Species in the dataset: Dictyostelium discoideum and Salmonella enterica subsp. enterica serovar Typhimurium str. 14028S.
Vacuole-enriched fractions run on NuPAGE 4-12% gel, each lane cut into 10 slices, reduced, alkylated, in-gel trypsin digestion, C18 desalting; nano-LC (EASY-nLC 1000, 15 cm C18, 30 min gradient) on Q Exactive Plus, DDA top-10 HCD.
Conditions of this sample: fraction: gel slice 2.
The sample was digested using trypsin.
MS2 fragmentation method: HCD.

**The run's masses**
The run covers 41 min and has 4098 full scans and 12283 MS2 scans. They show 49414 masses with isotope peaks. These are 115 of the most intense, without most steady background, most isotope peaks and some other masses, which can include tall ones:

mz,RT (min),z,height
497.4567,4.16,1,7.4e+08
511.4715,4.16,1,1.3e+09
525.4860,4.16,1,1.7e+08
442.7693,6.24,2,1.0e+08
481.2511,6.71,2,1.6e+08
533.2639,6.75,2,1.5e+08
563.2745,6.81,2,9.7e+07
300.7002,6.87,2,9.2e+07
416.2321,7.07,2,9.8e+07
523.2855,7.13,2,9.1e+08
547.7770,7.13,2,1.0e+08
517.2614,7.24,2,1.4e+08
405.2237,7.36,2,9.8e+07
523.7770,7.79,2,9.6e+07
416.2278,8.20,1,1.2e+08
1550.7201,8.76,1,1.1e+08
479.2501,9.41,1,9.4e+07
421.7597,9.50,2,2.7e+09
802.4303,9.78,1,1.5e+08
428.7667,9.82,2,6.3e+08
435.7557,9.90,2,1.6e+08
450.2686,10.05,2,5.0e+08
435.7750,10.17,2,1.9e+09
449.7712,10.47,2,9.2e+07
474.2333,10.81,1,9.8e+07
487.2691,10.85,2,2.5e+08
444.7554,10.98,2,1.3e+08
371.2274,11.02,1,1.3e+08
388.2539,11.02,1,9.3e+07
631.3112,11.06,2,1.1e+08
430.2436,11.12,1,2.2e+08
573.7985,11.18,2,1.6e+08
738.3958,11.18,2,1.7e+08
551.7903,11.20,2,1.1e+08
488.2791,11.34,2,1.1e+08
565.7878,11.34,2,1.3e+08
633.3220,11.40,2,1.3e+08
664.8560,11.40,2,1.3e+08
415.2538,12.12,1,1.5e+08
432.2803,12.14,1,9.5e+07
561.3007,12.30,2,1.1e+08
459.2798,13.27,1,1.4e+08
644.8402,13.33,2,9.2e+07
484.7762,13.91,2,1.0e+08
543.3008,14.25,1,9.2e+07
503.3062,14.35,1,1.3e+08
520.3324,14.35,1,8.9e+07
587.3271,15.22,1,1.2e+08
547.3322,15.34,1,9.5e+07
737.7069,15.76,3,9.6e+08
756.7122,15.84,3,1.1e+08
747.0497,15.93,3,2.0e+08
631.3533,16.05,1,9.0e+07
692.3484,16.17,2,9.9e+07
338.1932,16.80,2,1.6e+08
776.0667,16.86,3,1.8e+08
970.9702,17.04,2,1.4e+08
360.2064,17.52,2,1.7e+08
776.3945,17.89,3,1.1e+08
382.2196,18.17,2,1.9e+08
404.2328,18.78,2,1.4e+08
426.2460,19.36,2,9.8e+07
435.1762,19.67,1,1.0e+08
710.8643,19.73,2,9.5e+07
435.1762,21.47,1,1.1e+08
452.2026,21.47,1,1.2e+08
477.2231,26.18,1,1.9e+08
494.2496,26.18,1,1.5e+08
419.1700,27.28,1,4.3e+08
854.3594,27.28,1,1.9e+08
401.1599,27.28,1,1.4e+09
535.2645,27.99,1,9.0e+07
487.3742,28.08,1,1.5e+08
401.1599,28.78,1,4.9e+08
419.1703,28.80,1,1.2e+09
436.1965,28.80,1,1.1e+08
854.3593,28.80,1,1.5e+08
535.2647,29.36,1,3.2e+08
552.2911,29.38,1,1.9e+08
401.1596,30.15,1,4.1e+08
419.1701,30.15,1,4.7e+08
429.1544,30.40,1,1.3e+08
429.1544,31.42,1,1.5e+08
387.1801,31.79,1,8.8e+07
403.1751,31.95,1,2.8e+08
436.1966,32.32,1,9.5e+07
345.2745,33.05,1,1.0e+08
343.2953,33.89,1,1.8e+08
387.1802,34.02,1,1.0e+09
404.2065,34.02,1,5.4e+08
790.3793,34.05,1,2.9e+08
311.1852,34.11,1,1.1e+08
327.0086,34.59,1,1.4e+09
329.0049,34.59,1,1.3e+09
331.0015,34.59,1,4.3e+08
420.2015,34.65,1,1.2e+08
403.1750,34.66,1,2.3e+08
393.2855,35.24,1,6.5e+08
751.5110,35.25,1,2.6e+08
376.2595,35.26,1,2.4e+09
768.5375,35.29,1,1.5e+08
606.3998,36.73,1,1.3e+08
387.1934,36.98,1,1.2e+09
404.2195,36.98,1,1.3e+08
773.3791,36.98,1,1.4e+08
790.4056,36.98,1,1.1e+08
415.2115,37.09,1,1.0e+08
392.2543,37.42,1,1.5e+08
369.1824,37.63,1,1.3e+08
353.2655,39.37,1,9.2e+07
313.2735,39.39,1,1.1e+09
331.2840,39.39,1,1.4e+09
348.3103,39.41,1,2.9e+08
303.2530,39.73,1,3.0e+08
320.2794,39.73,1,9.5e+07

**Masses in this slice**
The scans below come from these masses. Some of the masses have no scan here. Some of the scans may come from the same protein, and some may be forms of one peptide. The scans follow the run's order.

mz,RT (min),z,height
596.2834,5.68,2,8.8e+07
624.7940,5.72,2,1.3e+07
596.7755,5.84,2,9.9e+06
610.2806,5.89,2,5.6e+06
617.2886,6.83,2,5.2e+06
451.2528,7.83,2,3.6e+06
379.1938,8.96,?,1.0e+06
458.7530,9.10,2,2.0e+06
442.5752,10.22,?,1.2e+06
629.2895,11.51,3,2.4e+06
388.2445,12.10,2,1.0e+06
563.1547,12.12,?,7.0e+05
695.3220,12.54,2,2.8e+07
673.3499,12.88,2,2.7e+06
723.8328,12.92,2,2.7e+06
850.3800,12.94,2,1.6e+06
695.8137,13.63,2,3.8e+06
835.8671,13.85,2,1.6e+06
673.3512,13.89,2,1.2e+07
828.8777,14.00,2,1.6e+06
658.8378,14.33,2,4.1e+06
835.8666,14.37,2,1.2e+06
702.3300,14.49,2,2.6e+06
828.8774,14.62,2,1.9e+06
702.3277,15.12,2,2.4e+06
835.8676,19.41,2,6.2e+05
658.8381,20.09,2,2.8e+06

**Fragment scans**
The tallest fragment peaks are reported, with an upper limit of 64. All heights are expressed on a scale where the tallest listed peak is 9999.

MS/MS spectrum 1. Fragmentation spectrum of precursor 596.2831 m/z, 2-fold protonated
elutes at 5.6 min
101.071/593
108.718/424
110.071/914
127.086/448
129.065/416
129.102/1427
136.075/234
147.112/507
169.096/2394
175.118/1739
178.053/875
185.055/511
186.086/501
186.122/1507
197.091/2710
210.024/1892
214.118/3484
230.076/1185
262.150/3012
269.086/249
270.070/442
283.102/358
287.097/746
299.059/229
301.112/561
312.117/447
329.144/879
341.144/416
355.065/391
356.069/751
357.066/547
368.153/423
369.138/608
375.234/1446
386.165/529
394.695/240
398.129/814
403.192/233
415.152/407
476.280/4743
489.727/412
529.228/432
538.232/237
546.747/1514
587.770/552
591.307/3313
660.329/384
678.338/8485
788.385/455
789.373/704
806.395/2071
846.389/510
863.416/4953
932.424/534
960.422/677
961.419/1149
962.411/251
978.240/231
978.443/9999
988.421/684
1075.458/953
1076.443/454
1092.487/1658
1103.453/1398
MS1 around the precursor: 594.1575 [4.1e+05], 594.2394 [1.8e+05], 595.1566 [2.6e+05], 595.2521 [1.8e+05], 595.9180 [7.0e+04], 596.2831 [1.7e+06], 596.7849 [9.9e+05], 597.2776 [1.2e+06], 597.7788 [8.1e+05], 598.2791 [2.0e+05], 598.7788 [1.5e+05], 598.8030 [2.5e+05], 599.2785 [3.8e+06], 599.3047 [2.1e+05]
Peptide: VNDGQSDTISR, 99%
Peak assignments: {"y1+": 175.118, "y2+": 262.150, "y3+": 375.234, "y4+": 476.280, "y5+": 591.307, "y6+": 678.338, "y7+": 806.395, "y8+": 863.416, "y9+": 978.443, "y9++": 489.727, "y10+": 1092.487, "y10++": 546.747, "b2+": 214.118, "b3+": 329.144, "b4+": 386.165, "y6-H2O+": 660.329, "y7-H2O+": 788.385, "y7-NH3+": 789.373, "y7-H2O++": 394.695, "y8-NH3+": 846.389, "y9-NH3+": 961.419, "y10-NH3+": 1075.458, "y10-NH3++": 538.232, "b2-NH3+": 197.091, "b3-NH3+": 312.117, "b4-H2O+": 368.153, "b4-NH3+": 369.138, "a2+": 186.122, "parent-NH3++": 587.770, "internal-GQ": 186.086, "internal-ND": 230.076, "internal-NDG": 287.097, "internal-DGQ": 301.112, "imm Q": 101.071}

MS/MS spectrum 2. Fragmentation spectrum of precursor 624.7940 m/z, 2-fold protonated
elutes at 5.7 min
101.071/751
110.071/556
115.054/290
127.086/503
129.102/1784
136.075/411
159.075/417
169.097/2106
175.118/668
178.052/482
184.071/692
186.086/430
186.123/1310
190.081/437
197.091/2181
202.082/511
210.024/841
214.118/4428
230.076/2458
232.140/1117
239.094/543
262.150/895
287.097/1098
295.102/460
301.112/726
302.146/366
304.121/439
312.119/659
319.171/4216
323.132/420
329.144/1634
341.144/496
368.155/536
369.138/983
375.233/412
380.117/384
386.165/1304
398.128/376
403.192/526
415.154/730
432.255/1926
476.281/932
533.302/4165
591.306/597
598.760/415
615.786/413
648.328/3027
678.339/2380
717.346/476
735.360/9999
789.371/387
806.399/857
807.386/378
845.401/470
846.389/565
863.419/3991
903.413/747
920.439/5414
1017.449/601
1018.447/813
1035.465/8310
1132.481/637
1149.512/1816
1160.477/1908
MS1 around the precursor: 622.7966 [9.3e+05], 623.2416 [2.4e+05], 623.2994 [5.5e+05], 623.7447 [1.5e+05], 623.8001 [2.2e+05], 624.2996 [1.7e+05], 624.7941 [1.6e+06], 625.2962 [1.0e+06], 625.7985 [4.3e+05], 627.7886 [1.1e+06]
Peptide: VNDGQSD[Carbamidomethyl]TISR, 40%
Peak assignments: {"y1+": 175.118, "y2+": 262.150, "y3+": 375.233, "y4+": 476.281, "y5+": 648.328, "y6+": 735.360, "y7+": 863.419, "y8+": 920.439, "y9+": 1035.465, "y10+": 1149.512, "b2+": 214.118, "b3+": 329.144, "b4+": 386.165, "y6-H2O+": 717.346, "y7-H2O+": 845.401, "y7-NH3+": 846.389, "y8-NH3+": 903.413, "y9-H2O+": 1017.449, "y9-NH3+": 1018.447, "y10-NH3+": 1132.481, "b2-NH3+": 197.091, "b3-NH3+": 312.119, "b4-H2O+": 368.155, "b4-NH3+": 369.138, "a2+": 186.123, "parent-H2O++": 615.786, "internal-GQ": 186.086, "internal-ND-CO": 202.082, "internal-ND": 230.076, "internal-NDG": 287.097, "internal-DGQ": 301.112, "internal-NDGQ": 415.154, "imm Q": 101.071}

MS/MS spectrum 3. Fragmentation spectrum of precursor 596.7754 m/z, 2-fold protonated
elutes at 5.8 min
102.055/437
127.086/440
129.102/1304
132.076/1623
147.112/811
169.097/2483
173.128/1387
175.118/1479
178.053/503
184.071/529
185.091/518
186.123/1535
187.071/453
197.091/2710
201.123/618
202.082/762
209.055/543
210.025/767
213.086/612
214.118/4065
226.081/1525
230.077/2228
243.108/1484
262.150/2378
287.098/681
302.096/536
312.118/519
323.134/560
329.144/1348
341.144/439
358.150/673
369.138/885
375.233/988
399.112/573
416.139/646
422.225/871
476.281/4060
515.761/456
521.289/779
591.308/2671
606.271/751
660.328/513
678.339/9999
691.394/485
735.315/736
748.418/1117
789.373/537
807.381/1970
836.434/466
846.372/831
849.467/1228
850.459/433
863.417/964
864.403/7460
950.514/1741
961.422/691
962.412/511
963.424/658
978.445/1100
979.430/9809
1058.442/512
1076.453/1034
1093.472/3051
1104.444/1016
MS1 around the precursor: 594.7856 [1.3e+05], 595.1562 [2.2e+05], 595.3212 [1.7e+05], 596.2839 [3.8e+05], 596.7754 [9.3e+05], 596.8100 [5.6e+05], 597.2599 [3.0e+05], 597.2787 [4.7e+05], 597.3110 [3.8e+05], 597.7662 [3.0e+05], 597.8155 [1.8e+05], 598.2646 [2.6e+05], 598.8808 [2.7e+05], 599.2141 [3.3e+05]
Compared with scan 1, the neutral mass is about 0.98 Da heavier. The peaks in common include that scan's b2+, b3+, y1+, y2+, y3+, y4+, y5+ and y6+. Shifted by that mass: scan 1's y7+ to 807.381, y8+ to 864.403, y9+ to 979.430, y10+ to 1093.472.
Peptide: VNDGQ[Deamidated]SDTISR, 99%
Peak assignments: {"y1+": 175.118, "y2+": 262.150, "y3+": 375.233, "y4+": 476.281, "y5+": 591.308, "y6+": 678.339, "y7+": 807.381, "y8+": 864.403, "y9+": 979.430, "y10+": 1093.472, "b2+": 214.118, "b3+": 329.144, "y6-H2O+": 660.328, "y7-H2O+": 789.373, "y9-H2O+": 961.422, "y9-NH3+": 962.412, "y10-NH3+": 1076.453, "b2-NH3+": 197.091, "b3-NH3+": 312.118, "b4-NH3+": 369.138, "a2+": 186.123, "internal-IS-CO": 173.128, "internal-GQ[Deamidated]": 187.071, "internal-IS": 201.123, "internal-ND-CO": 202.082, "internal-ND": 230.077, "internal-NDG": 287.098, "internal-DGQ[Deamidated]": 302.096, "internal-NDGQ[Deamidated]": 416.139}

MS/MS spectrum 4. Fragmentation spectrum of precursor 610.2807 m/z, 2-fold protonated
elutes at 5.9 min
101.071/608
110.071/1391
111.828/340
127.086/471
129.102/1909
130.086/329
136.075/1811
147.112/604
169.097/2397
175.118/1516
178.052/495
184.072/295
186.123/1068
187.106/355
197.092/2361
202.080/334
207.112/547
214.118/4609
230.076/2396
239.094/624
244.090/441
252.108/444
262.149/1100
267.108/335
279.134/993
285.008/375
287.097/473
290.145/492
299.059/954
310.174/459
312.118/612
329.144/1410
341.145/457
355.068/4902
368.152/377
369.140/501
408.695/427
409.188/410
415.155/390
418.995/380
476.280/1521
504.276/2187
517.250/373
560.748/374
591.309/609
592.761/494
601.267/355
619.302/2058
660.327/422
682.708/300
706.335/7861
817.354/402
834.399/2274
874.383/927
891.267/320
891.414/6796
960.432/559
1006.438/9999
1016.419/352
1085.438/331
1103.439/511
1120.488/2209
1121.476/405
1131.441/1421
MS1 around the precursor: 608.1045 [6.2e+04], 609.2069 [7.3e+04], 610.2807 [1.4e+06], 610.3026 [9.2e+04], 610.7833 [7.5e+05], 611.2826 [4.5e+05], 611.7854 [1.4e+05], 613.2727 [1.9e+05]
Against scan 1, the neutral mass is about 28.00 Da heavier. Recurring here: that scan's b2+, b3+ and y1+. Moved by the same mass: that scan's y2+ to 290.145, y4+ to 504.276, y5+ to 619.302, y6+ to 706.335, y7+ to 834.399.
Peptide: VNDGQSDTIS[Formyl]R, 55%; else VNDGQSDT[Formyl]ISR, 15%; else VNDGQS[Formyl]DTISR, 15%
Peak assignments (first sequence): {"y1+": 175.118, "y2+": 290.145, "y4+": 504.276, "y5+": 619.302, "y6+": 706.335, "y7+": 834.399, "y8+": 891.414, "y9+": 1006.438, "y10+": 1120.488, "y10++": 560.748, "b2+": 214.118, "b3+": 329.144, "y7-H2O++": 408.695, "y7-NH3++": 409.188, "y8-NH3+": 874.383, "b2-NH3+": 197.092, "b3-NH3+": 312.118, "b4-H2O+": 368.152, "b4-NH3+": 369.140, "a2+": 186.123, "internal-ND-CO": 202.080, "internal-ND": 230.076, "internal-NDG": 287.097, "internal-NDGQ": 415.155, "imm Q": 101.071}

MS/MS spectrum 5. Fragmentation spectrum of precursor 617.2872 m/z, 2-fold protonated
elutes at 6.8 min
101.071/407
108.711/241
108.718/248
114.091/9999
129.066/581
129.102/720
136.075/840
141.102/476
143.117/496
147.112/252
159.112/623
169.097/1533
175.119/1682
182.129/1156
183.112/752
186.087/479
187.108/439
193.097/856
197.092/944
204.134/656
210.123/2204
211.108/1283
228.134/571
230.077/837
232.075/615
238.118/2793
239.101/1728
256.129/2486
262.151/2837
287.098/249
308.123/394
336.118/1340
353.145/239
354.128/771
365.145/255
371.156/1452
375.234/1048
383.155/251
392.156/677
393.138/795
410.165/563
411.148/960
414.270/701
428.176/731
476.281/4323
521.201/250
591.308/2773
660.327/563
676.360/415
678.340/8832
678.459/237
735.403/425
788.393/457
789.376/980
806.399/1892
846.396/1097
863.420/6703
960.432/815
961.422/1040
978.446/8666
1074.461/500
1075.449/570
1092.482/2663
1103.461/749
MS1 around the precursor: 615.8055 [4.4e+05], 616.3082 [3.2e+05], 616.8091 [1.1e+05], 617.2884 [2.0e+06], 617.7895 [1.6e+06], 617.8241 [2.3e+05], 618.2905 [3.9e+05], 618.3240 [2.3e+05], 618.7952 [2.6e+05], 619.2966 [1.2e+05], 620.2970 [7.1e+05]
Peptide: [Acetyl]-VNDGQSDTISR, 30%
Peak assignments: {"y1+": 175.119, "y2+": 262.151, "y3+": 375.234, "y4+": 476.281, "y5+": 591.308, "y6+": 678.340, "y7+": 806.399, "y8+": 863.420, "y9+": 978.446, "y10+": 1092.482, "b2+": 256.129, "b3+": 371.156, "b4+": 428.176, "y6-H2O+": 660.327, "y7-H2O+": 788.393, "y7-NH3+": 789.376, "y8-NH3+": 846.396, "y9-H2O+": 960.432, "y9-NH3+": 961.422, "b2-H2O+": 238.118, "b2-NH3+": 239.101, "b3-H2O+": 353.145, "b3-NH3+": 354.128, "b4-H2O+": 410.165, "b4-NH3+": 411.148, "a1+": 114.091, "a2+": 228.134, "internal-GQ": 186.087, "internal-ND": 230.077, "internal-NDG": 287.098, "imm Q": 101.071}

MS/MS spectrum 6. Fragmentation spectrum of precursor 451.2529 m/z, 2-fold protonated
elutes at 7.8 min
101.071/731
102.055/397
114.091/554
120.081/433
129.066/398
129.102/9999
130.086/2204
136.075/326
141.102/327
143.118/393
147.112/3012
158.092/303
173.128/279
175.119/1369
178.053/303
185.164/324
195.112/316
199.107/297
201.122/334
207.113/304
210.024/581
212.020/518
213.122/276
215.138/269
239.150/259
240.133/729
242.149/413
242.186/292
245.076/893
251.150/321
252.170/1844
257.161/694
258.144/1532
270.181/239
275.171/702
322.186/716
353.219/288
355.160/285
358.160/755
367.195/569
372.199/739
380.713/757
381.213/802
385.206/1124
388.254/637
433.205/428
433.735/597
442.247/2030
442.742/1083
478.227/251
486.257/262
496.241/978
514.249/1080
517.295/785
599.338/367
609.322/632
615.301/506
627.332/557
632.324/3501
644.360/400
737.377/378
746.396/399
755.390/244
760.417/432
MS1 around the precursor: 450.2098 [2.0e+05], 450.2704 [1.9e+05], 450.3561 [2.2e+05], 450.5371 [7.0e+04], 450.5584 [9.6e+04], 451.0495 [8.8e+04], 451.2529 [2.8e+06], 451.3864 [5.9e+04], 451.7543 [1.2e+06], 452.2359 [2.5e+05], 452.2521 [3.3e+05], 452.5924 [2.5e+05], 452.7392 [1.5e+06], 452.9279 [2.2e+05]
Peptide: [Formyl]-IKDELQK, 85%
Peak assignments: {"y1+": 147.112, "y2+": 275.171, "y3+": 388.254, "y4+": 517.295, "y5+": 632.324, "y6+": 760.417, "y6++": 380.713, "b2+": 270.181, "b3+": 385.206, "b4+": 514.249, "b5+": 627.332, "b6+": 755.390, "y1-H2O+": 129.102, "y1-NH3+": 130.086, "y2-H2O+": 257.161, "y2-NH3+": 258.144, "y5-NH3+": 615.301, "y6-NH3++": 372.199, "b2-H2O+": 252.170, "b3-H2O+": 367.195, "b4-H2O+": 496.241, "b5-H2O+": 609.322, "b6-H2O+": 737.377, "a1+": 114.091, "a2+": 242.186, "a4+": 486.257, "a5+": 599.338, "parent-H2O++": 442.247, "parent-NH3++": 442.742, "internal-LQ": 242.149, "internal-DE": 245.076, "internal-DEL": 358.160, "imm Q": 101.071, "imm E": 102.055}

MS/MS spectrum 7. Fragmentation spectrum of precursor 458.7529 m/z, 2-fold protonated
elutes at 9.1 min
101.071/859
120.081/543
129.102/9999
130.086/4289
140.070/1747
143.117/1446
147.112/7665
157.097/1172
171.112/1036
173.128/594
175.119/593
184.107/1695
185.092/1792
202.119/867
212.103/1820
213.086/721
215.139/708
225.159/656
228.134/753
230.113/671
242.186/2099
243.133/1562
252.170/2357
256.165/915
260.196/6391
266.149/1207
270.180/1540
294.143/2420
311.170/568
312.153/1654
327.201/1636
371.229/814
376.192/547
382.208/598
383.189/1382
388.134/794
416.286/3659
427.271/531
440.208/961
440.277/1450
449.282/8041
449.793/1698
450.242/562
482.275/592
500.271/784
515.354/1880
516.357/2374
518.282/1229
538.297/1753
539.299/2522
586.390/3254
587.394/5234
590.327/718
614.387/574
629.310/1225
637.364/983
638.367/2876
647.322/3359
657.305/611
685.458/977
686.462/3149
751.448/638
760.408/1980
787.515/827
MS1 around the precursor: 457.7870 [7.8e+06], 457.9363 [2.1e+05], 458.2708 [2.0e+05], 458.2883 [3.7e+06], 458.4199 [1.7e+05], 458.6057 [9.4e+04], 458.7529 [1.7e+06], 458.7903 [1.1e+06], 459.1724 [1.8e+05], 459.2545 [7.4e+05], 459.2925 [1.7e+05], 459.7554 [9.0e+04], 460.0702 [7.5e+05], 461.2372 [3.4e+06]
Peptide: [Formyl]-KLEEELK, 90%
Peak assignments: {"y1+": 147.112, "y2+": 260.196, "y4+": 518.282, "y5+": 647.322, "y6+": 760.408, "b1+": 157.097, "b2+": 270.180, "b5+": 657.305, "y1-NH3+": 130.086, "y4-H2O+": 500.271, "y5-H2O+": 629.310, "b2-H2O+": 252.170, "a1+": 129.102, "a2+": 242.186, "a3+": 371.229, "parent-NH3++": 450.242, "internal-EEE": 388.134}

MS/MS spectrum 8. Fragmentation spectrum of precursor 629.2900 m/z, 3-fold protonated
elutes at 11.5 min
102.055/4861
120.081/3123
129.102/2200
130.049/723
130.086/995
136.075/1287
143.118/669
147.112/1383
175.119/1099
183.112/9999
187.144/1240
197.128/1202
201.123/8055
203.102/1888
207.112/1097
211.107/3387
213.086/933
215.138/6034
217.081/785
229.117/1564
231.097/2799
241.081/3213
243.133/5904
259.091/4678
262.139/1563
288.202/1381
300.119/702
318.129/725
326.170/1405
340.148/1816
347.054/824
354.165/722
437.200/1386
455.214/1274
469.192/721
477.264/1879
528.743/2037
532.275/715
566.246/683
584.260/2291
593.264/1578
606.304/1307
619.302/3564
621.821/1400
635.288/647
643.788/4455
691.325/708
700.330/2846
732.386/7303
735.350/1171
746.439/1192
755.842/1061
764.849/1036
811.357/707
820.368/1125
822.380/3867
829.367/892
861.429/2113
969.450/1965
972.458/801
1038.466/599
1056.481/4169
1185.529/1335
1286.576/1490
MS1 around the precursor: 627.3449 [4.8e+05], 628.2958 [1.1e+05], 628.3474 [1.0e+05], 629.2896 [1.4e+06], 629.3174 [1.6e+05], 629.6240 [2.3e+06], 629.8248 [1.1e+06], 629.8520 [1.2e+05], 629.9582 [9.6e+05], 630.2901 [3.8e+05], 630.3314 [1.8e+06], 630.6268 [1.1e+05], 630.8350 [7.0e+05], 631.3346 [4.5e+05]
Peptide: EVEELTESFSEESKDK, 99%
Peak assignments: {"y1+": 147.112, "y2+": 262.139, "y4+": 477.264, "y5+": 606.304, "y6+": 735.350, "y7+": 822.380, "y8+": 969.450, "y9+": 1056.481, "y9++": 528.743, "y10+": 1185.529, "y10++": 593.264, "y11+": 1286.576, "y11++": 643.788, "y12++": 700.330, "y13++": 764.849, "y14++": 829.367, "b2+": 229.117, "y1-H2O+": 129.102, "y1-NH3+": 130.086, "y9-H2O+": 1038.466, "y10-H2O++": 584.260, "y12-H2O++": 691.325, "y13-H2O++": 755.842, "y14-H2O++": 820.368, "b2-H2O+": 211.107, "b3-H2O+": 340.148, "b4-H2O+": 469.192, "a1+": 102.055, "a2+": 201.123, "internal-LT-CO": 187.144, "internal-LT-H2O": 197.128, "internal-TE-CO": 203.102, "internal-TE-H2O": 213.086, "internal-LT": 215.138, "internal-ES": 217.081, "internal-TE": 231.097, "internal-EE-H2O": 241.081, "internal-EL": 243.133, "internal-EE": 259.091, "internal-TES-H2O": 300.119, "internal-TES": 318.129, "imm F": 120.081}

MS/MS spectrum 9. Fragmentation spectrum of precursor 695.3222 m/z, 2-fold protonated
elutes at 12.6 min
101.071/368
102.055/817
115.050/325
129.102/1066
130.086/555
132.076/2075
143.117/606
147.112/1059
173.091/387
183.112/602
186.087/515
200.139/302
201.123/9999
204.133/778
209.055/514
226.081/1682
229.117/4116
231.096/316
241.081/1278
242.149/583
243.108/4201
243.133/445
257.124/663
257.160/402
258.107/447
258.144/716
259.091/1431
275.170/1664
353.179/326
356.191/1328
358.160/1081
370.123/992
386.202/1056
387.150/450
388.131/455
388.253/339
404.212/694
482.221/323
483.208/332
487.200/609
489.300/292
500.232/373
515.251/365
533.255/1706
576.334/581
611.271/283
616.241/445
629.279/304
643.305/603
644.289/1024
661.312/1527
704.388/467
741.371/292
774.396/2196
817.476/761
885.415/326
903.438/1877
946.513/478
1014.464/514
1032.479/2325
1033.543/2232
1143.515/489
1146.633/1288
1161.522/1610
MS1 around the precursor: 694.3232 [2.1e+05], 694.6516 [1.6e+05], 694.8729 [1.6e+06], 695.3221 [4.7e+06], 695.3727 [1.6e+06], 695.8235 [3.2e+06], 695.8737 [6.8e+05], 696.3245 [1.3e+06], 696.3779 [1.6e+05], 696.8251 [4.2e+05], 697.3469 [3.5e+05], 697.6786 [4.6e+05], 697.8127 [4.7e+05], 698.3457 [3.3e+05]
Peptide: DLEEELQEEQK, 99%
Peak assignments: {"y1+": 147.112, "y2+": 275.170, "y3+": 404.212, "y4+": 533.255, "y5+": 661.312, "y6+": 774.396, "y7+": 903.438, "y8+": 1032.479, "y9+": 1161.522, "b2+": 229.117, "b3+": 358.160, "b4+": 487.200, "b5+": 616.241, "y1-H2O+": 129.102, "y1-NH3+": 130.086, "y2-H2O+": 257.160, "y2-NH3+": 258.144, "y3-H2O+": 386.202, "y5-H2O+": 643.305, "y5-NH3+": 644.289, "y8-H2O+": 1014.464, "y9-H2O+": 1143.515, "a2+": 201.123, "internal-EE-CO": 231.096, "internal-EE-H2O": 241.081, "internal-LQ": 242.149, "internal-LE": 243.133, "internal-QE": 258.107, "internal-EE": 259.091, "internal-EEE-H2O": 370.123, "internal-QEE": 387.150, "internal-EEE": 388.131, "internal-EELQ": 500.232, "imm Q": 101.071, "imm E": 102.055}

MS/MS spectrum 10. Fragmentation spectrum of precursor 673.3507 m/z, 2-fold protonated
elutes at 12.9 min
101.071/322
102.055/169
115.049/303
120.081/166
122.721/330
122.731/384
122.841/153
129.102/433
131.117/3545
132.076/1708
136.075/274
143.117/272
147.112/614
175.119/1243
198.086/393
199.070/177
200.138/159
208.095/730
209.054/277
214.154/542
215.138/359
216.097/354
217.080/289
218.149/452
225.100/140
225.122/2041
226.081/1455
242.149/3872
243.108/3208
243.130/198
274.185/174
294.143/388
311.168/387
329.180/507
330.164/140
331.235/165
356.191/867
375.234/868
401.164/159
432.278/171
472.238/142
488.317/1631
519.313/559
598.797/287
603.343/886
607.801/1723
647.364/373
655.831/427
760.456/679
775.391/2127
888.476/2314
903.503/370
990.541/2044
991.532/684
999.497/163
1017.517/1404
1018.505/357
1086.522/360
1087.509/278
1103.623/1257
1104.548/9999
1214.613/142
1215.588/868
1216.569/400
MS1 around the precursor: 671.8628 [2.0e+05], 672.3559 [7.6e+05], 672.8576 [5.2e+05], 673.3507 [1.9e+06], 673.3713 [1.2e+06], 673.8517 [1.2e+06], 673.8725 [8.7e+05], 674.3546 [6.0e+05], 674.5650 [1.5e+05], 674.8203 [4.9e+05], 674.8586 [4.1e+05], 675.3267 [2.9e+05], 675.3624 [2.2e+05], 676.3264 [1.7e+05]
Peptide: LQSELD[Carbamidomethyl]DLTVR, 75%
Peak assignments: {"y1+": 175.119, "y2+": 274.185, "y3+": 375.234, "y4+": 488.317, "y5+": 603.343, "y6+": 775.391, "y7+": 888.476, "y8+": 1017.517, "y9+": 1104.548, "b2+": 242.149, "b3+": 329.180, "y8-H2O+": 999.497, "y10-NH3+": 1215.588, "y10-H2O++": 607.801, "b2-NH3+": 225.122, "b3-H2O+": 311.168, "a2+": 214.154, "internal-QS-H2O": 198.086, "internal-SE-H2O": 199.070, "internal-LT": 215.138, "internal-QS": 216.097, "internal-SE": 217.080, "internal-EL": 243.130, "internal-SEL": 330.164, "internal-LD[Carbamidomethyl]D": 401.164, "imm Q": 101.071, "imm E": 102.055}

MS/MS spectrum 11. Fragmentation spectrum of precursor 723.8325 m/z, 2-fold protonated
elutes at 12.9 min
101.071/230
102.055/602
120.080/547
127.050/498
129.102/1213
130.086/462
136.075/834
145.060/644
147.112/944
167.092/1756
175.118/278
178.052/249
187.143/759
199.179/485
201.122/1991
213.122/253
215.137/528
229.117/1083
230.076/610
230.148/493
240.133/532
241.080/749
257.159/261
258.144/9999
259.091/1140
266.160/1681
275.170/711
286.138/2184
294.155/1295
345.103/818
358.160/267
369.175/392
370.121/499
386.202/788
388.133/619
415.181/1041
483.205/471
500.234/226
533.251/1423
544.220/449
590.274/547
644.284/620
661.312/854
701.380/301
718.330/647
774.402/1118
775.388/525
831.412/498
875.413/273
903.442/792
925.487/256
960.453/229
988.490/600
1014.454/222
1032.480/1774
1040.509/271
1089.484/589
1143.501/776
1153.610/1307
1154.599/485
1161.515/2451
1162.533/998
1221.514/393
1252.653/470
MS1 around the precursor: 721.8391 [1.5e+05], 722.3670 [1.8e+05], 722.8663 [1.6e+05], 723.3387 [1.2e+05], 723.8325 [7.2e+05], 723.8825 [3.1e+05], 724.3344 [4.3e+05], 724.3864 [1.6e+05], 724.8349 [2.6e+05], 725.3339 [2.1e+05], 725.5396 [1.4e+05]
Peptide: [Carbamidomethyl]-DLEEELQEEQK, 45%; else D[Carbamidomethyl]LEEELQEEQK, 25%
Peak assignments (first sequence): {"y1+": 147.112, "y2+": 275.170, "y4+": 533.251, "y5+": 661.312, "y6+": 774.402, "y7+": 903.442, "y8+": 1032.480, "y9+": 1161.515, "b2+": 286.138, "b3+": 415.181, "b4+": 544.220, "y1-H2O+": 129.102, "y1-NH3+": 130.086, "y2-H2O+": 257.159, "y3-H2O+": 386.202, "y5-NH3+": 644.284, "y9-H2O+": 1143.501, "a1+": 145.060, "a2+": 258.144, "internal-EE-H2O": 241.080, "internal-EE": 259.091, "internal-EEE-H2O": 370.121, "internal-EEE": 388.133, "internal-EELQ": 500.234, "imm Q": 101.071, "imm E": 102.055}

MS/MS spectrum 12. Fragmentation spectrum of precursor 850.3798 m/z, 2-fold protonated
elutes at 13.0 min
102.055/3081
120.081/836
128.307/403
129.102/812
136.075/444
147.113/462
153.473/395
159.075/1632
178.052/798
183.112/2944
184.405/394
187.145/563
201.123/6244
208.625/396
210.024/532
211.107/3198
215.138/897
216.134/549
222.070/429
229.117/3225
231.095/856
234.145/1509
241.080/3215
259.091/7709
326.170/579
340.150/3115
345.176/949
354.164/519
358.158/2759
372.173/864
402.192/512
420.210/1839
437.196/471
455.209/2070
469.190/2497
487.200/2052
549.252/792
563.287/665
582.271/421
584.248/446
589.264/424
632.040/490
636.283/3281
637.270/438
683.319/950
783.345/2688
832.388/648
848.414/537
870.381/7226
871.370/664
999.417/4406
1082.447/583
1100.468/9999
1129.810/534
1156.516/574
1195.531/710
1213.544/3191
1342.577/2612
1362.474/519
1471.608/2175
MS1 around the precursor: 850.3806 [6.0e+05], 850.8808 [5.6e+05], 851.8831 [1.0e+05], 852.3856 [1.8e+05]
Against scan 8, this peptide measures about 186.10 Da lighter. The peaks in common include scan 8's b2+ and y1+. Shifted by that mass: that scan's y5+ to 420.210 (y3+ here), y6+ to 549.252 (y4+ here), y7+ to 636.283 (y5+ here), y8+ to 783.345 (y6+ here), y9+ to 870.381 (y7+ here).
Peptide: EVEELTESFSEE[Carbamidomethyl]SK, 65%; else EVEELTESFSE[Carbamidomethyl]ESK, 5%
Peak assignments (first sequence): {"y1+": 147.113, "y2+": 234.145, "y3+": 420.210, "y4+": 549.252, "y5+": 636.283, "y6+": 783.345, "y7+": 870.381, "y8+": 999.417, "y9+": 1100.468, "y10+": 1213.544, "y11+": 1342.577, "y12+": 1471.608, "b2+": 229.117, "b3+": 358.158, "b4+": 487.200, "y1-H2O+": 129.102, "y2-H2O+": 216.134, "y3-H2O+": 402.192, "y9-H2O+": 1082.447, "y10-H2O+": 1195.531, "b2-H2O+": 211.107, "b3-H2O+": 340.150, "b4-H2O+": 469.190, "b5-H2O+": 582.271, "b6-H2O+": 683.319, "a1+": 102.055, "a2+": 201.123, "internal-LT-CO": 187.145, "internal-LT": 215.138, "internal-TE": 231.095, "internal-EE-H2O": 241.080, "internal-EE": 259.091, "internal-EEL-H2O": 354.164, "internal-EEL": 372.173, "imm F": 120.081}

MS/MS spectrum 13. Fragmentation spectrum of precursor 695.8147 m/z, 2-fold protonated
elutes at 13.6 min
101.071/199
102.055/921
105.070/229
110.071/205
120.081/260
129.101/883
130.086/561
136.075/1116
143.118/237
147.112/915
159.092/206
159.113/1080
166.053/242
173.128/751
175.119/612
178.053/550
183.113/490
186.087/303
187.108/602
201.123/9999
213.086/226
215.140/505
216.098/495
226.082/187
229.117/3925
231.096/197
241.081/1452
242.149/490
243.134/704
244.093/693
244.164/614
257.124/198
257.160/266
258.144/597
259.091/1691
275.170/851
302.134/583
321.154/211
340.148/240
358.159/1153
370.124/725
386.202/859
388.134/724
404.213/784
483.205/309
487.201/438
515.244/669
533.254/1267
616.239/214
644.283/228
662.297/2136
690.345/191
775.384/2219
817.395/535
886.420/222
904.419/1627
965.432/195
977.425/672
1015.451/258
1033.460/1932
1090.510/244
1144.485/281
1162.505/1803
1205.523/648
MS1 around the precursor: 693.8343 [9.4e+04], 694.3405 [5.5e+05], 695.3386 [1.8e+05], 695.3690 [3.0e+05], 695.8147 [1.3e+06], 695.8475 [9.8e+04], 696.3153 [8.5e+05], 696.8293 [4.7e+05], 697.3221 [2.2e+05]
Relative to scan 9, this peptide measures about 0.99 Da heavier. Recurring here: that scan's b2+, b3+, b4+, b5+, y1+, y2+, y3+ and y4+. Moved by the same mass: scan 9's y5+ to 662.297, y6+ to 775.384, y7+ to 904.419, y8+ to 1033.460, y9+ to 1162.505.
Peptide: DLEEELQ[Deamidated]EEQK, 99%
Peak assignments: {"y1+": 147.112, "y2+": 275.170, "y3+": 404.213, "y4+": 533.254, "y5+": 662.297, "y6+": 775.384, "y7+": 904.419, "y8+": 1033.460, "y9+": 1162.505, "b2+": 229.117, "b3+": 358.159, "b4+": 487.201, "b5+": 616.239, "y1-H2O+": 129.101, "y1-NH3+": 130.086, "y2-H2O+": 257.160, "y2-NH3+": 258.144, "y3-H2O+": 386.202, "y4-H2O+": 515.244, "y5-H2O+": 644.283, "y8-H2O+": 1015.451, "y9-H2O+": 1144.485, "b3-H2O+": 340.148, "a2+": 201.123, "internal-LE-CO": 215.140, "internal-EE-CO": 231.096, "internal-EE-H2O": 241.081, "internal-LE": 243.134, "internal-EE": 259.091, "internal-EEE-H2O": 370.124, "internal-EEE": 388.134, "imm Q": 101.071, "imm E": 102.055}

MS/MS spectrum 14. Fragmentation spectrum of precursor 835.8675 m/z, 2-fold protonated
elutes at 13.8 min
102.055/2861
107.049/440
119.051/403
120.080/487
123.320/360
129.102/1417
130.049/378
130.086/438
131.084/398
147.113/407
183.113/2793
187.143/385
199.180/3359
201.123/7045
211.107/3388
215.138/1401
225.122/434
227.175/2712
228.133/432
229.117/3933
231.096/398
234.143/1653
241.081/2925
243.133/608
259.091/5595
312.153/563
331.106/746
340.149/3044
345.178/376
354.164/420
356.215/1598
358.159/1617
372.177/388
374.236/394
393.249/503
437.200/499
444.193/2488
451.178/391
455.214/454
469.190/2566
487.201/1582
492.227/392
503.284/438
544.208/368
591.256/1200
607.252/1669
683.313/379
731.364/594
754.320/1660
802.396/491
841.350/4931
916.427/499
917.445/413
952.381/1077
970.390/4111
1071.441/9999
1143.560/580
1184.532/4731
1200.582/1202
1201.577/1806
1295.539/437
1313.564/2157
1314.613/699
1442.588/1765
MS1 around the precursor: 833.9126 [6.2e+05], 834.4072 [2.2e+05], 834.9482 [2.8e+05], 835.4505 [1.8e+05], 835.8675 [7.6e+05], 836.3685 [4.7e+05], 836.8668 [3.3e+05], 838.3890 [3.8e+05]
Compared with scan 8, the neutral mass is about 215.13 Da lighter. Shared peaks include that scan's b2+ and y1+. Moved by the same mass: that scan's y7+ to 607.252 (y5+ here), y8+ to 754.320 (y6+ here), y9+ to 841.350 (y7+ here), y10+ to 970.390 (y8+ here), y11+ to 1071.441 (y9+ here).
Peptide: EVEELTESFS[Formyl]EESK, 90%
Peak assignments: {"y1+": 147.113, "y2+": 234.143, "y4+": 492.227, "y5+": 607.252, "y6+": 754.320, "y7+": 841.350, "y8+": 970.390, "y9+": 1071.441, "y10+": 1184.532, "y11+": 1313.564, "b2+": 229.117, "b3+": 358.159, "b4+": 487.201, "y1-H2O+": 129.102, "y1-NH3+": 130.086, "y3-H2O+": 345.178, "y8-H2O+": 952.381, "b2-H2O+": 211.107, "b3-H2O+": 340.149, "b4-H2O+": 469.190, "b6-H2O+": 683.313, "a1+": 102.055, "a2+": 201.123, "internal-LT-CO": 187.143, "internal-LT": 215.138, "internal-EL-H2O": 225.122, "internal-TE": 231.096, "internal-EE-H2O": 241.081, "internal-EL": 243.133, "internal-EE": 259.091, "internal-EEL-H2O": 354.164, "internal-EEL": 372.177, "imm F": 120.080}

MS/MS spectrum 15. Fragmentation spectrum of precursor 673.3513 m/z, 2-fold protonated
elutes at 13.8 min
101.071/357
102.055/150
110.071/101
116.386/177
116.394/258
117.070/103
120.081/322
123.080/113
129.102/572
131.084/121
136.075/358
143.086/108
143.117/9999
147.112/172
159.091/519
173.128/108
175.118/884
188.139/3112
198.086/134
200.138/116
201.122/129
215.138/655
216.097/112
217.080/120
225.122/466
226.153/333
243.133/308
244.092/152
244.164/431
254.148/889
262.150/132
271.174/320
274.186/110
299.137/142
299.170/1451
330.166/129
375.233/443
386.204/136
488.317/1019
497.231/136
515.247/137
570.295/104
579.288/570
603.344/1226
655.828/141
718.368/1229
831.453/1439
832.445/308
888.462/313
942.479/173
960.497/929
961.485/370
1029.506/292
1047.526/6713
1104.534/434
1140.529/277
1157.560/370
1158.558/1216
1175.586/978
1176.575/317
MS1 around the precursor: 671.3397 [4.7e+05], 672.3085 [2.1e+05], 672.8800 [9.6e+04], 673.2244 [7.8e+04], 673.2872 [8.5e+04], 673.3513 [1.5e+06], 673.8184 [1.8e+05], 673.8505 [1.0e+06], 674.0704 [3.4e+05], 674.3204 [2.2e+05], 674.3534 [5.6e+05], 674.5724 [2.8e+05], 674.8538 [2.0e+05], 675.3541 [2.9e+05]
Peptide: [Carbamidomethyl]-LQSELDDLTVR, 85%
Peak assignments: {"y1+": 175.118, "y2+": 274.186, "y3+": 375.233, "y4+": 488.317, "y5+": 603.344, "y6+": 718.368, "y7+": 831.453, "y8+": 960.497, "y9+": 1047.526, "y10+": 1175.586, "b2+": 299.170, "b3+": 386.204, "b4+": 515.247, "y8-H2O+": 942.479, "y9-H2O+": 1029.506, "y10-NH3+": 1158.558, "y10-H2O++": 579.288, "b4-H2O+": 497.231, "a1+": 143.117, "a2+": 271.174, "internal-TV-CO": 173.128, "internal-QS-H2O": 198.086, "internal-TV": 201.122, "internal-LT": 215.138, "internal-QS": 216.097, "internal-SE": 217.080, "internal-EL-H2O": 225.122, "internal-EL": 243.133, "internal-SEL": 330.166, "imm Q": 101.071, "imm E": 102.055}

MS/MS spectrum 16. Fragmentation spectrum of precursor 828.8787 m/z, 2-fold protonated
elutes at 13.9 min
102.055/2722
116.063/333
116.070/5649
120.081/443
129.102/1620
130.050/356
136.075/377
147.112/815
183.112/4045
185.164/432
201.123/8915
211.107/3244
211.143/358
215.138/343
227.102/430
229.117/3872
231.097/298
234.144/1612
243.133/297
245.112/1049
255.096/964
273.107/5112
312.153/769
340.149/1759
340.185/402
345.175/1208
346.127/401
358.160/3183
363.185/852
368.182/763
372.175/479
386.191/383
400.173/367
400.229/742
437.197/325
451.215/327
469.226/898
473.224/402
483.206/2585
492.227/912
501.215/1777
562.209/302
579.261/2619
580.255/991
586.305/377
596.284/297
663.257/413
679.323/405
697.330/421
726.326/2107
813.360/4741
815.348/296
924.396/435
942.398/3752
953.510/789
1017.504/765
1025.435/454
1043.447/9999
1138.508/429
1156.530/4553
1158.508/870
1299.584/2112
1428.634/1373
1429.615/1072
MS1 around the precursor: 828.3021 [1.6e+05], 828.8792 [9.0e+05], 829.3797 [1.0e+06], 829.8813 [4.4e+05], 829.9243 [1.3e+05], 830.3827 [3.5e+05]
Relative to scan 14, the neutral mass is about 13.98 Da lighter. The peaks in common include that scan's b2+, b3+, y1+, y2+ and y4+. Shifted by that mass: scan 14's y11+ to 1299.584.
Peptide: EVEE[Methyl]LTESFSEESK, 90%
Peak assignments: {"y1+": 147.112, "y2+": 234.144, "y3+": 363.185, "y4+": 492.227, "y5+": 579.261, "y6+": 726.326, "y7+": 813.360, "y8+": 942.398, "y9+": 1043.447, "y10+": 1156.530, "y11+": 1299.584, "y12+": 1428.634, "b2+": 229.117, "b3+": 358.160, "b4+": 501.215, "y1-H2O+": 129.102, "y3-H2O+": 345.175, "y8-H2O+": 924.396, "y9-H2O+": 1025.435, "y10-H2O+": 1138.508, "b2-H2O+": 211.107, "b3-H2O+": 340.149, "b4-H2O+": 483.206, "b5-H2O+": 596.284, "b6-H2O+": 697.330, "a1+": 102.055, "a2+": 201.123, "a4+": 473.224, "internal-LT": 215.138, "internal-TE": 231.097, "internal-EE[Methyl]-CO": 245.112, "internal-EE[Methyl]-H2O": 255.096, "internal-EE[Methyl]": 273.107, "internal-EE[Methyl]L-H2O": 368.182, "internal-VEE[Methyl]": 372.175, "internal-EE[Methyl]L": 386.191, "imm F": 120.081}

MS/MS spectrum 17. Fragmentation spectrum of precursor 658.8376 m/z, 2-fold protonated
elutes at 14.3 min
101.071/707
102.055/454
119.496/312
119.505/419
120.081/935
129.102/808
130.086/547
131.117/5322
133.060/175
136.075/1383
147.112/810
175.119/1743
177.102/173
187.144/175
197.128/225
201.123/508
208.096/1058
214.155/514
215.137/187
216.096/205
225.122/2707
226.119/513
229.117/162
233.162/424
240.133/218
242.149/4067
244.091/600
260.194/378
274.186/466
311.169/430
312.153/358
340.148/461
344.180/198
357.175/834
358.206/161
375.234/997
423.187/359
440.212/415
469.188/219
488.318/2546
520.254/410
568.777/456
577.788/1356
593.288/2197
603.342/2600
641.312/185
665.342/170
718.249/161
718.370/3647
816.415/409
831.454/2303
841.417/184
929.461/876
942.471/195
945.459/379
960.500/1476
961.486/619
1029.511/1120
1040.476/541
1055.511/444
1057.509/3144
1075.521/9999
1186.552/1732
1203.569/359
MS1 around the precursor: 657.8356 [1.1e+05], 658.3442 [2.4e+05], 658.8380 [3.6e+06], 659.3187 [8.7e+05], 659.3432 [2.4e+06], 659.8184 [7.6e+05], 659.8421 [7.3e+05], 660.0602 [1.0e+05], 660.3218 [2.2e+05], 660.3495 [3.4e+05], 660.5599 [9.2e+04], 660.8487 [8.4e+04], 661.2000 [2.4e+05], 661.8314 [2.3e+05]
Compared with scan 15, this peptide measures about 29.03 Da lighter. Shared peaks include that scan's y1+, y2+, y3+, y4+, y5+, y6+, y7+ and y8+. Moved by the same mass: scan 15's b3+ to 357.175.
Peptide: LQS[Formyl]ELDDLTVR, 90%
Peak assignments: {"y1+": 175.119, "y2+": 274.186, "y3+": 375.234, "y4+": 488.318, "y5+": 603.342, "y6+": 718.370, "y7+": 831.454, "y8+": 960.500, "y9+": 1075.521, "y10+": 1203.569, "b2+": 242.149, "b3+": 357.175, "y3-NH3+": 358.206, "y9-H2O+": 1057.509, "y10-NH3+": 1186.552, "y10-H2O++": 593.288, "b2-NH3+": 225.122, "b3-NH3+": 340.148, "b4-NH3+": 469.188, "a2+": 214.155, "internal-LT-CO": 187.144, "internal-LT-H2O": 197.128, "internal-TV": 201.123, "internal-LT": 215.137, "internal-QS[Formyl]-CO": 216.096, "internal-LD": 229.117, "internal-QS[Formyl]": 244.091, "imm Q": 101.071, "imm E": 102.055}

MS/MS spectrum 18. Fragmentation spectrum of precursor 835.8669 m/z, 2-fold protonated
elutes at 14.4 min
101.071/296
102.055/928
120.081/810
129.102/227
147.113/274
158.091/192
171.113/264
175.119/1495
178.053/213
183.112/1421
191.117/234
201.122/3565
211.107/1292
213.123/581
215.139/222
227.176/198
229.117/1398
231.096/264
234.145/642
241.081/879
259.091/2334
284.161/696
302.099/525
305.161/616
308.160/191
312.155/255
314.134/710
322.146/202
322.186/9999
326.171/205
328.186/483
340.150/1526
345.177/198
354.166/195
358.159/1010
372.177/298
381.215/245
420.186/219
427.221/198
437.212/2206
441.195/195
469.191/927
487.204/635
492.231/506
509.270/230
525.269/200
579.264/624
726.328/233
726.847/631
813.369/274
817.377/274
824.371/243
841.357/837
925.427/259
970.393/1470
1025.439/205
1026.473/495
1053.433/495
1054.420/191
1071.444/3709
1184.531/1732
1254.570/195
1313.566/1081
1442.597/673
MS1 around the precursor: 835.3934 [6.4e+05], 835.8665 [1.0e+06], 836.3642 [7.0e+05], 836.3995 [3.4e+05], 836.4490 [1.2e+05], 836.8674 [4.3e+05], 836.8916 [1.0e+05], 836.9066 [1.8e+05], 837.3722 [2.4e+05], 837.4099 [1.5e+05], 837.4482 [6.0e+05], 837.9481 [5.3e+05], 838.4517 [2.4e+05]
Same precursor as scan 14. A modification may sit on another residue here, which would move the fragments between the two sites. Recurring here: scan 14's y1+, y2+, y4+, y7+, y8+, y9+, y10+ and y11+.
Peptide: EVEELTES[Formyl]FSEESK, 90%
Peak assignments: {"y1+": 147.113, "y2+": 234.145, "y4+": 492.231, "y5+": 579.264, "y6+": 726.328, "y7+": 841.357, "y8+": 970.393, "y9+": 1071.444, "y10+": 1184.531, "y11+": 1313.566, "y12+": 1442.597, "b2+": 229.117, "b3+": 358.159, "b4+": 487.204, "y1-H2O+": 129.102, "y3-H2O+": 345.177, "y9-H2O+": 1053.433, "y9-NH3+": 1054.420, "b2-H2O+": 211.107, "b3-H2O+": 340.150, "b4-H2O+": 469.191, "a1+": 102.055, "a2+": 201.122, "internal-LT": 215.139, "internal-TE": 231.096, "internal-EE-H2O": 241.081, "internal-EE": 259.091, "internal-EEL-H2O": 354.166, "internal-EEL": 372.177, "imm F": 120.081}

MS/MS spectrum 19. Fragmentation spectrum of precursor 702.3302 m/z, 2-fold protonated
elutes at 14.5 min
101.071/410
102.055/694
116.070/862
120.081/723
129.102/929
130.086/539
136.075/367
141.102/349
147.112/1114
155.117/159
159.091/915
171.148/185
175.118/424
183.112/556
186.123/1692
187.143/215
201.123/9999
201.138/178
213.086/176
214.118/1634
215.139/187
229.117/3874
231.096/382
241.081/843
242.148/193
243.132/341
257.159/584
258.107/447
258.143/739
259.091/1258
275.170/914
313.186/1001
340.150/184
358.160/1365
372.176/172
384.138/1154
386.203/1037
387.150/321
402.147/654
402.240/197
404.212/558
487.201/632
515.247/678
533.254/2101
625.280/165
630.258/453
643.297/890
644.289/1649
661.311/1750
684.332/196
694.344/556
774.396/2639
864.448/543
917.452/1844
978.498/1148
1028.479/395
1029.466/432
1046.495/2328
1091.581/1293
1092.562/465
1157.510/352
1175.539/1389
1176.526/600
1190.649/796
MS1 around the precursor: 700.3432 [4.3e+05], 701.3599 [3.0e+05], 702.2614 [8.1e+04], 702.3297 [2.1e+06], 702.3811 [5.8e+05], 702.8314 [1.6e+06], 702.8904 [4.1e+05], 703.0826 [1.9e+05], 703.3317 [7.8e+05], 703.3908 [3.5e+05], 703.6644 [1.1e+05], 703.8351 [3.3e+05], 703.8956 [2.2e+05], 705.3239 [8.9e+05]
Compared with scan 9, this peptide measures about 14.02 Da heavier. Recurring here: scan 9's b3+, b4+, y1+, y2+, y3+, y4+, y5+ and y6+. Moved by the same mass: scan 9's b5+ to 630.258, y7+ to 917.452, y8+ to 1046.495, y9+ to 1175.539.
Peptide: DLEEE[Methyl]LQEEQK, 90%
Peak assignments: {"y1+": 147.112, "y2+": 275.170, "y3+": 404.212, "y4+": 533.254, "y5+": 661.311, "y6+": 774.396, "y7+": 917.452, "y8+": 1046.495, "y9+": 1175.539, "b2+": 229.117, "b3+": 358.160, "b4+": 487.201, "b5+": 630.258, "y1-H2O+": 129.102, "y1-NH3+": 130.086, "y2-H2O+": 257.159, "y2-NH3+": 258.143, "y3-H2O+": 386.203, "y4-H2O+": 515.247, "y5-H2O+": 643.297, "y5-NH3+": 644.289, "y8-H2O+": 1028.479, "y8-NH3+": 1029.466, "b3-H2O+": 340.150, "a2+": 201.123, "internal-LE-CO": 215.139, "internal-EE-CO": 231.096, "internal-EE-H2O": 241.081, "internal-LQ": 242.148, "internal-LE": 243.132, "internal-QE": 258.107, "internal-EE": 259.091, "internal-LEE": 372.176, "internal-EEE[Methyl]-H2O": 384.138, "internal-QEE": 387.150, "internal-EEE[Methyl]": 402.147, "imm Q": 101.071, "imm E": 102.055}

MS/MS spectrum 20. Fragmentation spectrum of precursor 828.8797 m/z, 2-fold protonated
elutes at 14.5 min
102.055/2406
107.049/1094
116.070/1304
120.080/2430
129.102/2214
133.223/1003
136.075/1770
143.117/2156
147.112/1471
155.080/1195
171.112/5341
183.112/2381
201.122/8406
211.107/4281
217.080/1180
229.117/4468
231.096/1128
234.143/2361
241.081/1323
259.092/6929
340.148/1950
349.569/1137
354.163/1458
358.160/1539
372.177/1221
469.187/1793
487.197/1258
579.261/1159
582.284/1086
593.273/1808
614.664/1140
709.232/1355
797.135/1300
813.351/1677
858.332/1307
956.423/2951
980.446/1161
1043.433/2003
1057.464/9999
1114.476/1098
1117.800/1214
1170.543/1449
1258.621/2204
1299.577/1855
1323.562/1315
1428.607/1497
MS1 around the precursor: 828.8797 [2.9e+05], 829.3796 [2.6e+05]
The same precursor as scan 16. A modification may sit on another residue here, which would move the fragments between the two sites. Shared peaks include that scan's b2+, b3+, y1+, y2+, y5+, y7+, y11+ and y12+.
Peptide: EVEELTE[Methyl]SFSEESK, 80%; else EVEELTESFSE[Methyl]ESK, 5%; else EVEELTESFSEE[Methyl]SK, 5%
Peak assignments (first sequence): {"y1+": 147.112, "y2+": 234.143, "y5+": 579.261, "y7+": 813.351, "y8+": 956.423, "y9+": 1057.464, "y10+": 1170.543, "y11+": 1299.577, "y12+": 1428.607, "b2+": 229.117, "b3+": 358.160, "b4+": 487.197, "y1-H2O+": 129.102, "b2-H2O+": 211.107, "b3-H2O+": 340.148, "b4-H2O+": 469.187, "b5-H2O+": 582.284, "a1+": 102.055, "a2+": 201.122, "internal-SE": 217.080, "internal-E[Methyl]S": 231.096, "internal-EE-H2O": 241.081, "internal-EE": 259.092, "internal-EEL-H2O": 354.163, "internal-EEL": 372.177, "imm F": 120.080}

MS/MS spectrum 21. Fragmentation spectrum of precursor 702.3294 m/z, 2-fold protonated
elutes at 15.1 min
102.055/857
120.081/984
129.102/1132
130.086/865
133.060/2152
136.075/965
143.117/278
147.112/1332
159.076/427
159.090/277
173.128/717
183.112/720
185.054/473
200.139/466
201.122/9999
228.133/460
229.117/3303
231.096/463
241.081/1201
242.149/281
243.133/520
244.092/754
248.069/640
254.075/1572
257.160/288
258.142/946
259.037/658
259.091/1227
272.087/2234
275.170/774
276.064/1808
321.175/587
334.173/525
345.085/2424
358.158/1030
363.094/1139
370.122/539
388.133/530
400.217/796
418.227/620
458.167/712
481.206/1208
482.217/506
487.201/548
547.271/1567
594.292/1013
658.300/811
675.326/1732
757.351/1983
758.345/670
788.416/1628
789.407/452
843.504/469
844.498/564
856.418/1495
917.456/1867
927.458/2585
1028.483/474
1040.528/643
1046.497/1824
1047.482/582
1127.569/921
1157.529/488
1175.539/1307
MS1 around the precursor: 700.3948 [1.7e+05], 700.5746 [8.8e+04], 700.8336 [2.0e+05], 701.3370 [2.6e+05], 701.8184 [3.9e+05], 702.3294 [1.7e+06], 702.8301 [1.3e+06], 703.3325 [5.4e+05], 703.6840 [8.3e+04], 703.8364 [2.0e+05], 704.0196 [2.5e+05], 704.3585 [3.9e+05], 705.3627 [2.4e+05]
The same precursor as scan 19. A modification may sit on another residue here, which would move the fragments between the two sites. Shared peaks include that scan's b2+, b3+, b4+, y1+, y2+, y7+, y8+ and y9+.
Peptide: DLEEELQEE[Methyl]QK, 90%
Peak assignments: {"y1+": 147.112, "y2+": 275.170, "y3+": 418.227, "y4+": 547.271, "y5+": 675.326, "y6+": 788.416, "y7+": 917.456, "y8+": 1046.497, "y9+": 1175.539, "b2+": 229.117, "b3+": 358.158, "b4+": 487.201, "y1-H2O+": 129.102, "y1-NH3+": 130.086, "y2-H2O+": 257.160, "y2-NH3+": 258.142, "y3-H2O+": 400.217, "y5-NH3+": 658.300, "y8-H2O+": 1028.483, "y9-H2O+": 1157.529, "a2+": 201.122, "internal-EE-CO": 231.096, "internal-EE-H2O": 241.081, "internal-LQ": 242.149, "internal-LE": 243.133, "internal-EE": 259.091, "internal-EEE-H2O": 370.122, "internal-EEE": 388.133, "imm E": 102.055}

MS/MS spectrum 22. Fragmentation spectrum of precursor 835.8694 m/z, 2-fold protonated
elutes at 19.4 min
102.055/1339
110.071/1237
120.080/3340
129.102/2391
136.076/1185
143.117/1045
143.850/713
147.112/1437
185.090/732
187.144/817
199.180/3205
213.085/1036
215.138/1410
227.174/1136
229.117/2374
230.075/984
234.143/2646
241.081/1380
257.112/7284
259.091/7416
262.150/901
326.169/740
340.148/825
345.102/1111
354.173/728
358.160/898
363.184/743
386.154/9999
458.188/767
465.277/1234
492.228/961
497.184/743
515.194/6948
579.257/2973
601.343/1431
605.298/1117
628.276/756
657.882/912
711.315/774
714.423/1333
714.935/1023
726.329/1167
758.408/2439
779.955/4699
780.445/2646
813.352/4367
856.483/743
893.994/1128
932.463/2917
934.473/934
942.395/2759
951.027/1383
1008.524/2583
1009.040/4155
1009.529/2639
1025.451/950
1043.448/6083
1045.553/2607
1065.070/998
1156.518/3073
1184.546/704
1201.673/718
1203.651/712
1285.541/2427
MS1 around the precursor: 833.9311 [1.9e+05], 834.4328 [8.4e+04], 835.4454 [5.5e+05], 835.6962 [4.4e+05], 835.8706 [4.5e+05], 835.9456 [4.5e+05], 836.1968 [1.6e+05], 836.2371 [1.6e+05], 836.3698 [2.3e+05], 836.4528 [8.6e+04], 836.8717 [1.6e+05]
Same precursor as scan 14, but 6 min later. A modification may sit on another residue here, which would move the fragments between the two sites. Shared peaks include that scan's y1+, y2+ and y4+.
Peptide: [Formyl]-EVEELTESFSEESK, 90%
Peak assignments: {"y1+": 147.112, "y2+": 234.143, "y3+": 363.184, "y4+": 492.228, "y5+": 579.257, "y6+": 726.329, "y7+": 813.352, "y8+": 942.395, "y9+": 1043.448, "y10+": 1156.518, "b2+": 257.112, "b3+": 386.154, "b4+": 515.194, "b5+": 628.276, "y1-H2O+": 129.102, "y9-H2O+": 1025.451, "b4-H2O+": 497.184, "b6-H2O+": 711.315, "a2+": 229.117, "a3+": 358.160, "internal-LT-CO": 187.144, "internal-LT": 215.138, "internal-EE-H2O": 241.081, "internal-EE": 259.091, "imm E": 102.055, "imm F": 120.080}

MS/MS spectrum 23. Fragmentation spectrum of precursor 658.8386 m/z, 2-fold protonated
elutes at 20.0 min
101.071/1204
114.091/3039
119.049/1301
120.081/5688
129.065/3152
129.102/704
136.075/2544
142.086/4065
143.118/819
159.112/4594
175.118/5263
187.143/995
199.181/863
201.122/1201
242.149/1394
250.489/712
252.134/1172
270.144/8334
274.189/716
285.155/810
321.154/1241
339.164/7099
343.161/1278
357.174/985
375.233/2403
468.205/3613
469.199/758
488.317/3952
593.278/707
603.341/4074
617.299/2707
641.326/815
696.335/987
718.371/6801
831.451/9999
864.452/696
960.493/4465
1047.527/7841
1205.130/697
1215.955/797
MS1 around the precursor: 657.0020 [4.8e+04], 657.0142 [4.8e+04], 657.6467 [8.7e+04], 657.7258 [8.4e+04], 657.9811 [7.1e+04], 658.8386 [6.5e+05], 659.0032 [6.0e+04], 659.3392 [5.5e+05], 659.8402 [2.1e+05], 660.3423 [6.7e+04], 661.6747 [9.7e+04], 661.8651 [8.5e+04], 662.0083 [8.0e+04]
Same precursor as scan 17, but 6 min later. A modification may sit on another residue here, which would move the fragments between the two sites. Shared peaks include scan 17's y1+, y2+, y3+, y4+, y5+, y6+, y7+ and y8+.
Peptide: [Formyl]-LQSELDDLTVR, 90%
Peak assignments: {"y1+": 175.118, "y2+": 274.189, "y3+": 375.233, "y4+": 488.317, "y5+": 603.341, "y6+": 718.371, "y7+": 831.451, "y8+": 960.493, "y9+": 1047.527, "b1+": 142.086, "b2+": 270.144, "b3+": 357.174, "b2-H2O+": 252.134, "b3-H2O+": 339.164, "b4-H2O+": 468.205, "a1+": 114.091, "a2+": 242.149, "internal-TV": 201.122, "imm Q": 101.071}

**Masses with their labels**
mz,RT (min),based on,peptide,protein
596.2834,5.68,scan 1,VNDGQSDTISR,mhcA
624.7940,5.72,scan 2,VNDGQSD[Carbamidomethyl]TISR (only a guess),"mhcA, if the peptide is right"
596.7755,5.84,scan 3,VNDGQ[Deamidated]SDTISR,mhcA
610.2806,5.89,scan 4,VNDGQSDTIS[Formyl]R (site uncertain),mhcA
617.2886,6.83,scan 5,[Acetyl]-VNDGQSDTISR (only a guess),"mhcA, if the peptide is right"
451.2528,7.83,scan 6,[Formyl]-IKDELQK,mhcA
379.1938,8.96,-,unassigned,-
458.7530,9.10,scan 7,[Formyl]-KLEEELK,mhcA
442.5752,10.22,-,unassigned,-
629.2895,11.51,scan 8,EVEELTESFSEESKDK,mhcA
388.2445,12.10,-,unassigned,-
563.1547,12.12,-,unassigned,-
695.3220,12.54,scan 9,DLEEELQEEQK,mhcA
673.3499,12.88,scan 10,LQSELD[Carbamidomethyl]DLTVR (uncertain),"mhcA, if the peptide is right"
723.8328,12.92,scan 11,[Carbamidomethyl]-DLEEELQEEQK (only a guess),"mhcA, if the peptide is right"
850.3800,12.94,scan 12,EVEELTESFSEE[Carbamidomethyl]SK (uncertain),"mhcA, if the peptide is right"
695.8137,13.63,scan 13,DLEEELQ[Deamidated]EEQK,mhcA
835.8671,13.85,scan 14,EVEELTESFS[Formyl]EESK,mhcA
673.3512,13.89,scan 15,[Carbamidomethyl]-LQSELDDLTVR,mhcA
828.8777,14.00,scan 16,EVEE[Methyl]LTESFSEESK,mhcA
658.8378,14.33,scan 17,LQS[Formyl]ELDDLTVR,mhcA
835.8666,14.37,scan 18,EVEELTES[Formyl]FSEESK,mhcA
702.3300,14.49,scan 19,DLEEE[Methyl]LQEEQK,mhcA
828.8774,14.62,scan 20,EVEELTE[Methyl]SFSEESK (site uncertain),mhcA
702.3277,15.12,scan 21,DLEEELQEE[Methyl]QK,mhcA
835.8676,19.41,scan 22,[Formyl]-EVEELTESFSEESK,mhcA
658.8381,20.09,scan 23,[Formyl]-LQSELDDLTVR,mhcA

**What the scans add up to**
- Scans 1, 3, 4, 6, 7, 8, 9, 13, 14, 15, 16, 17, 18, 19, 20, 21, 22 and 23: 7 peptides of Myosin-2 heavy chain (mhcA, P08799). These scans cover residues 930-940, 962-972, 976-998, 1008-1018 and 1035-1041 of its 2116 residues. Scans 2, 5, 10, 11 and 12 may belong here too.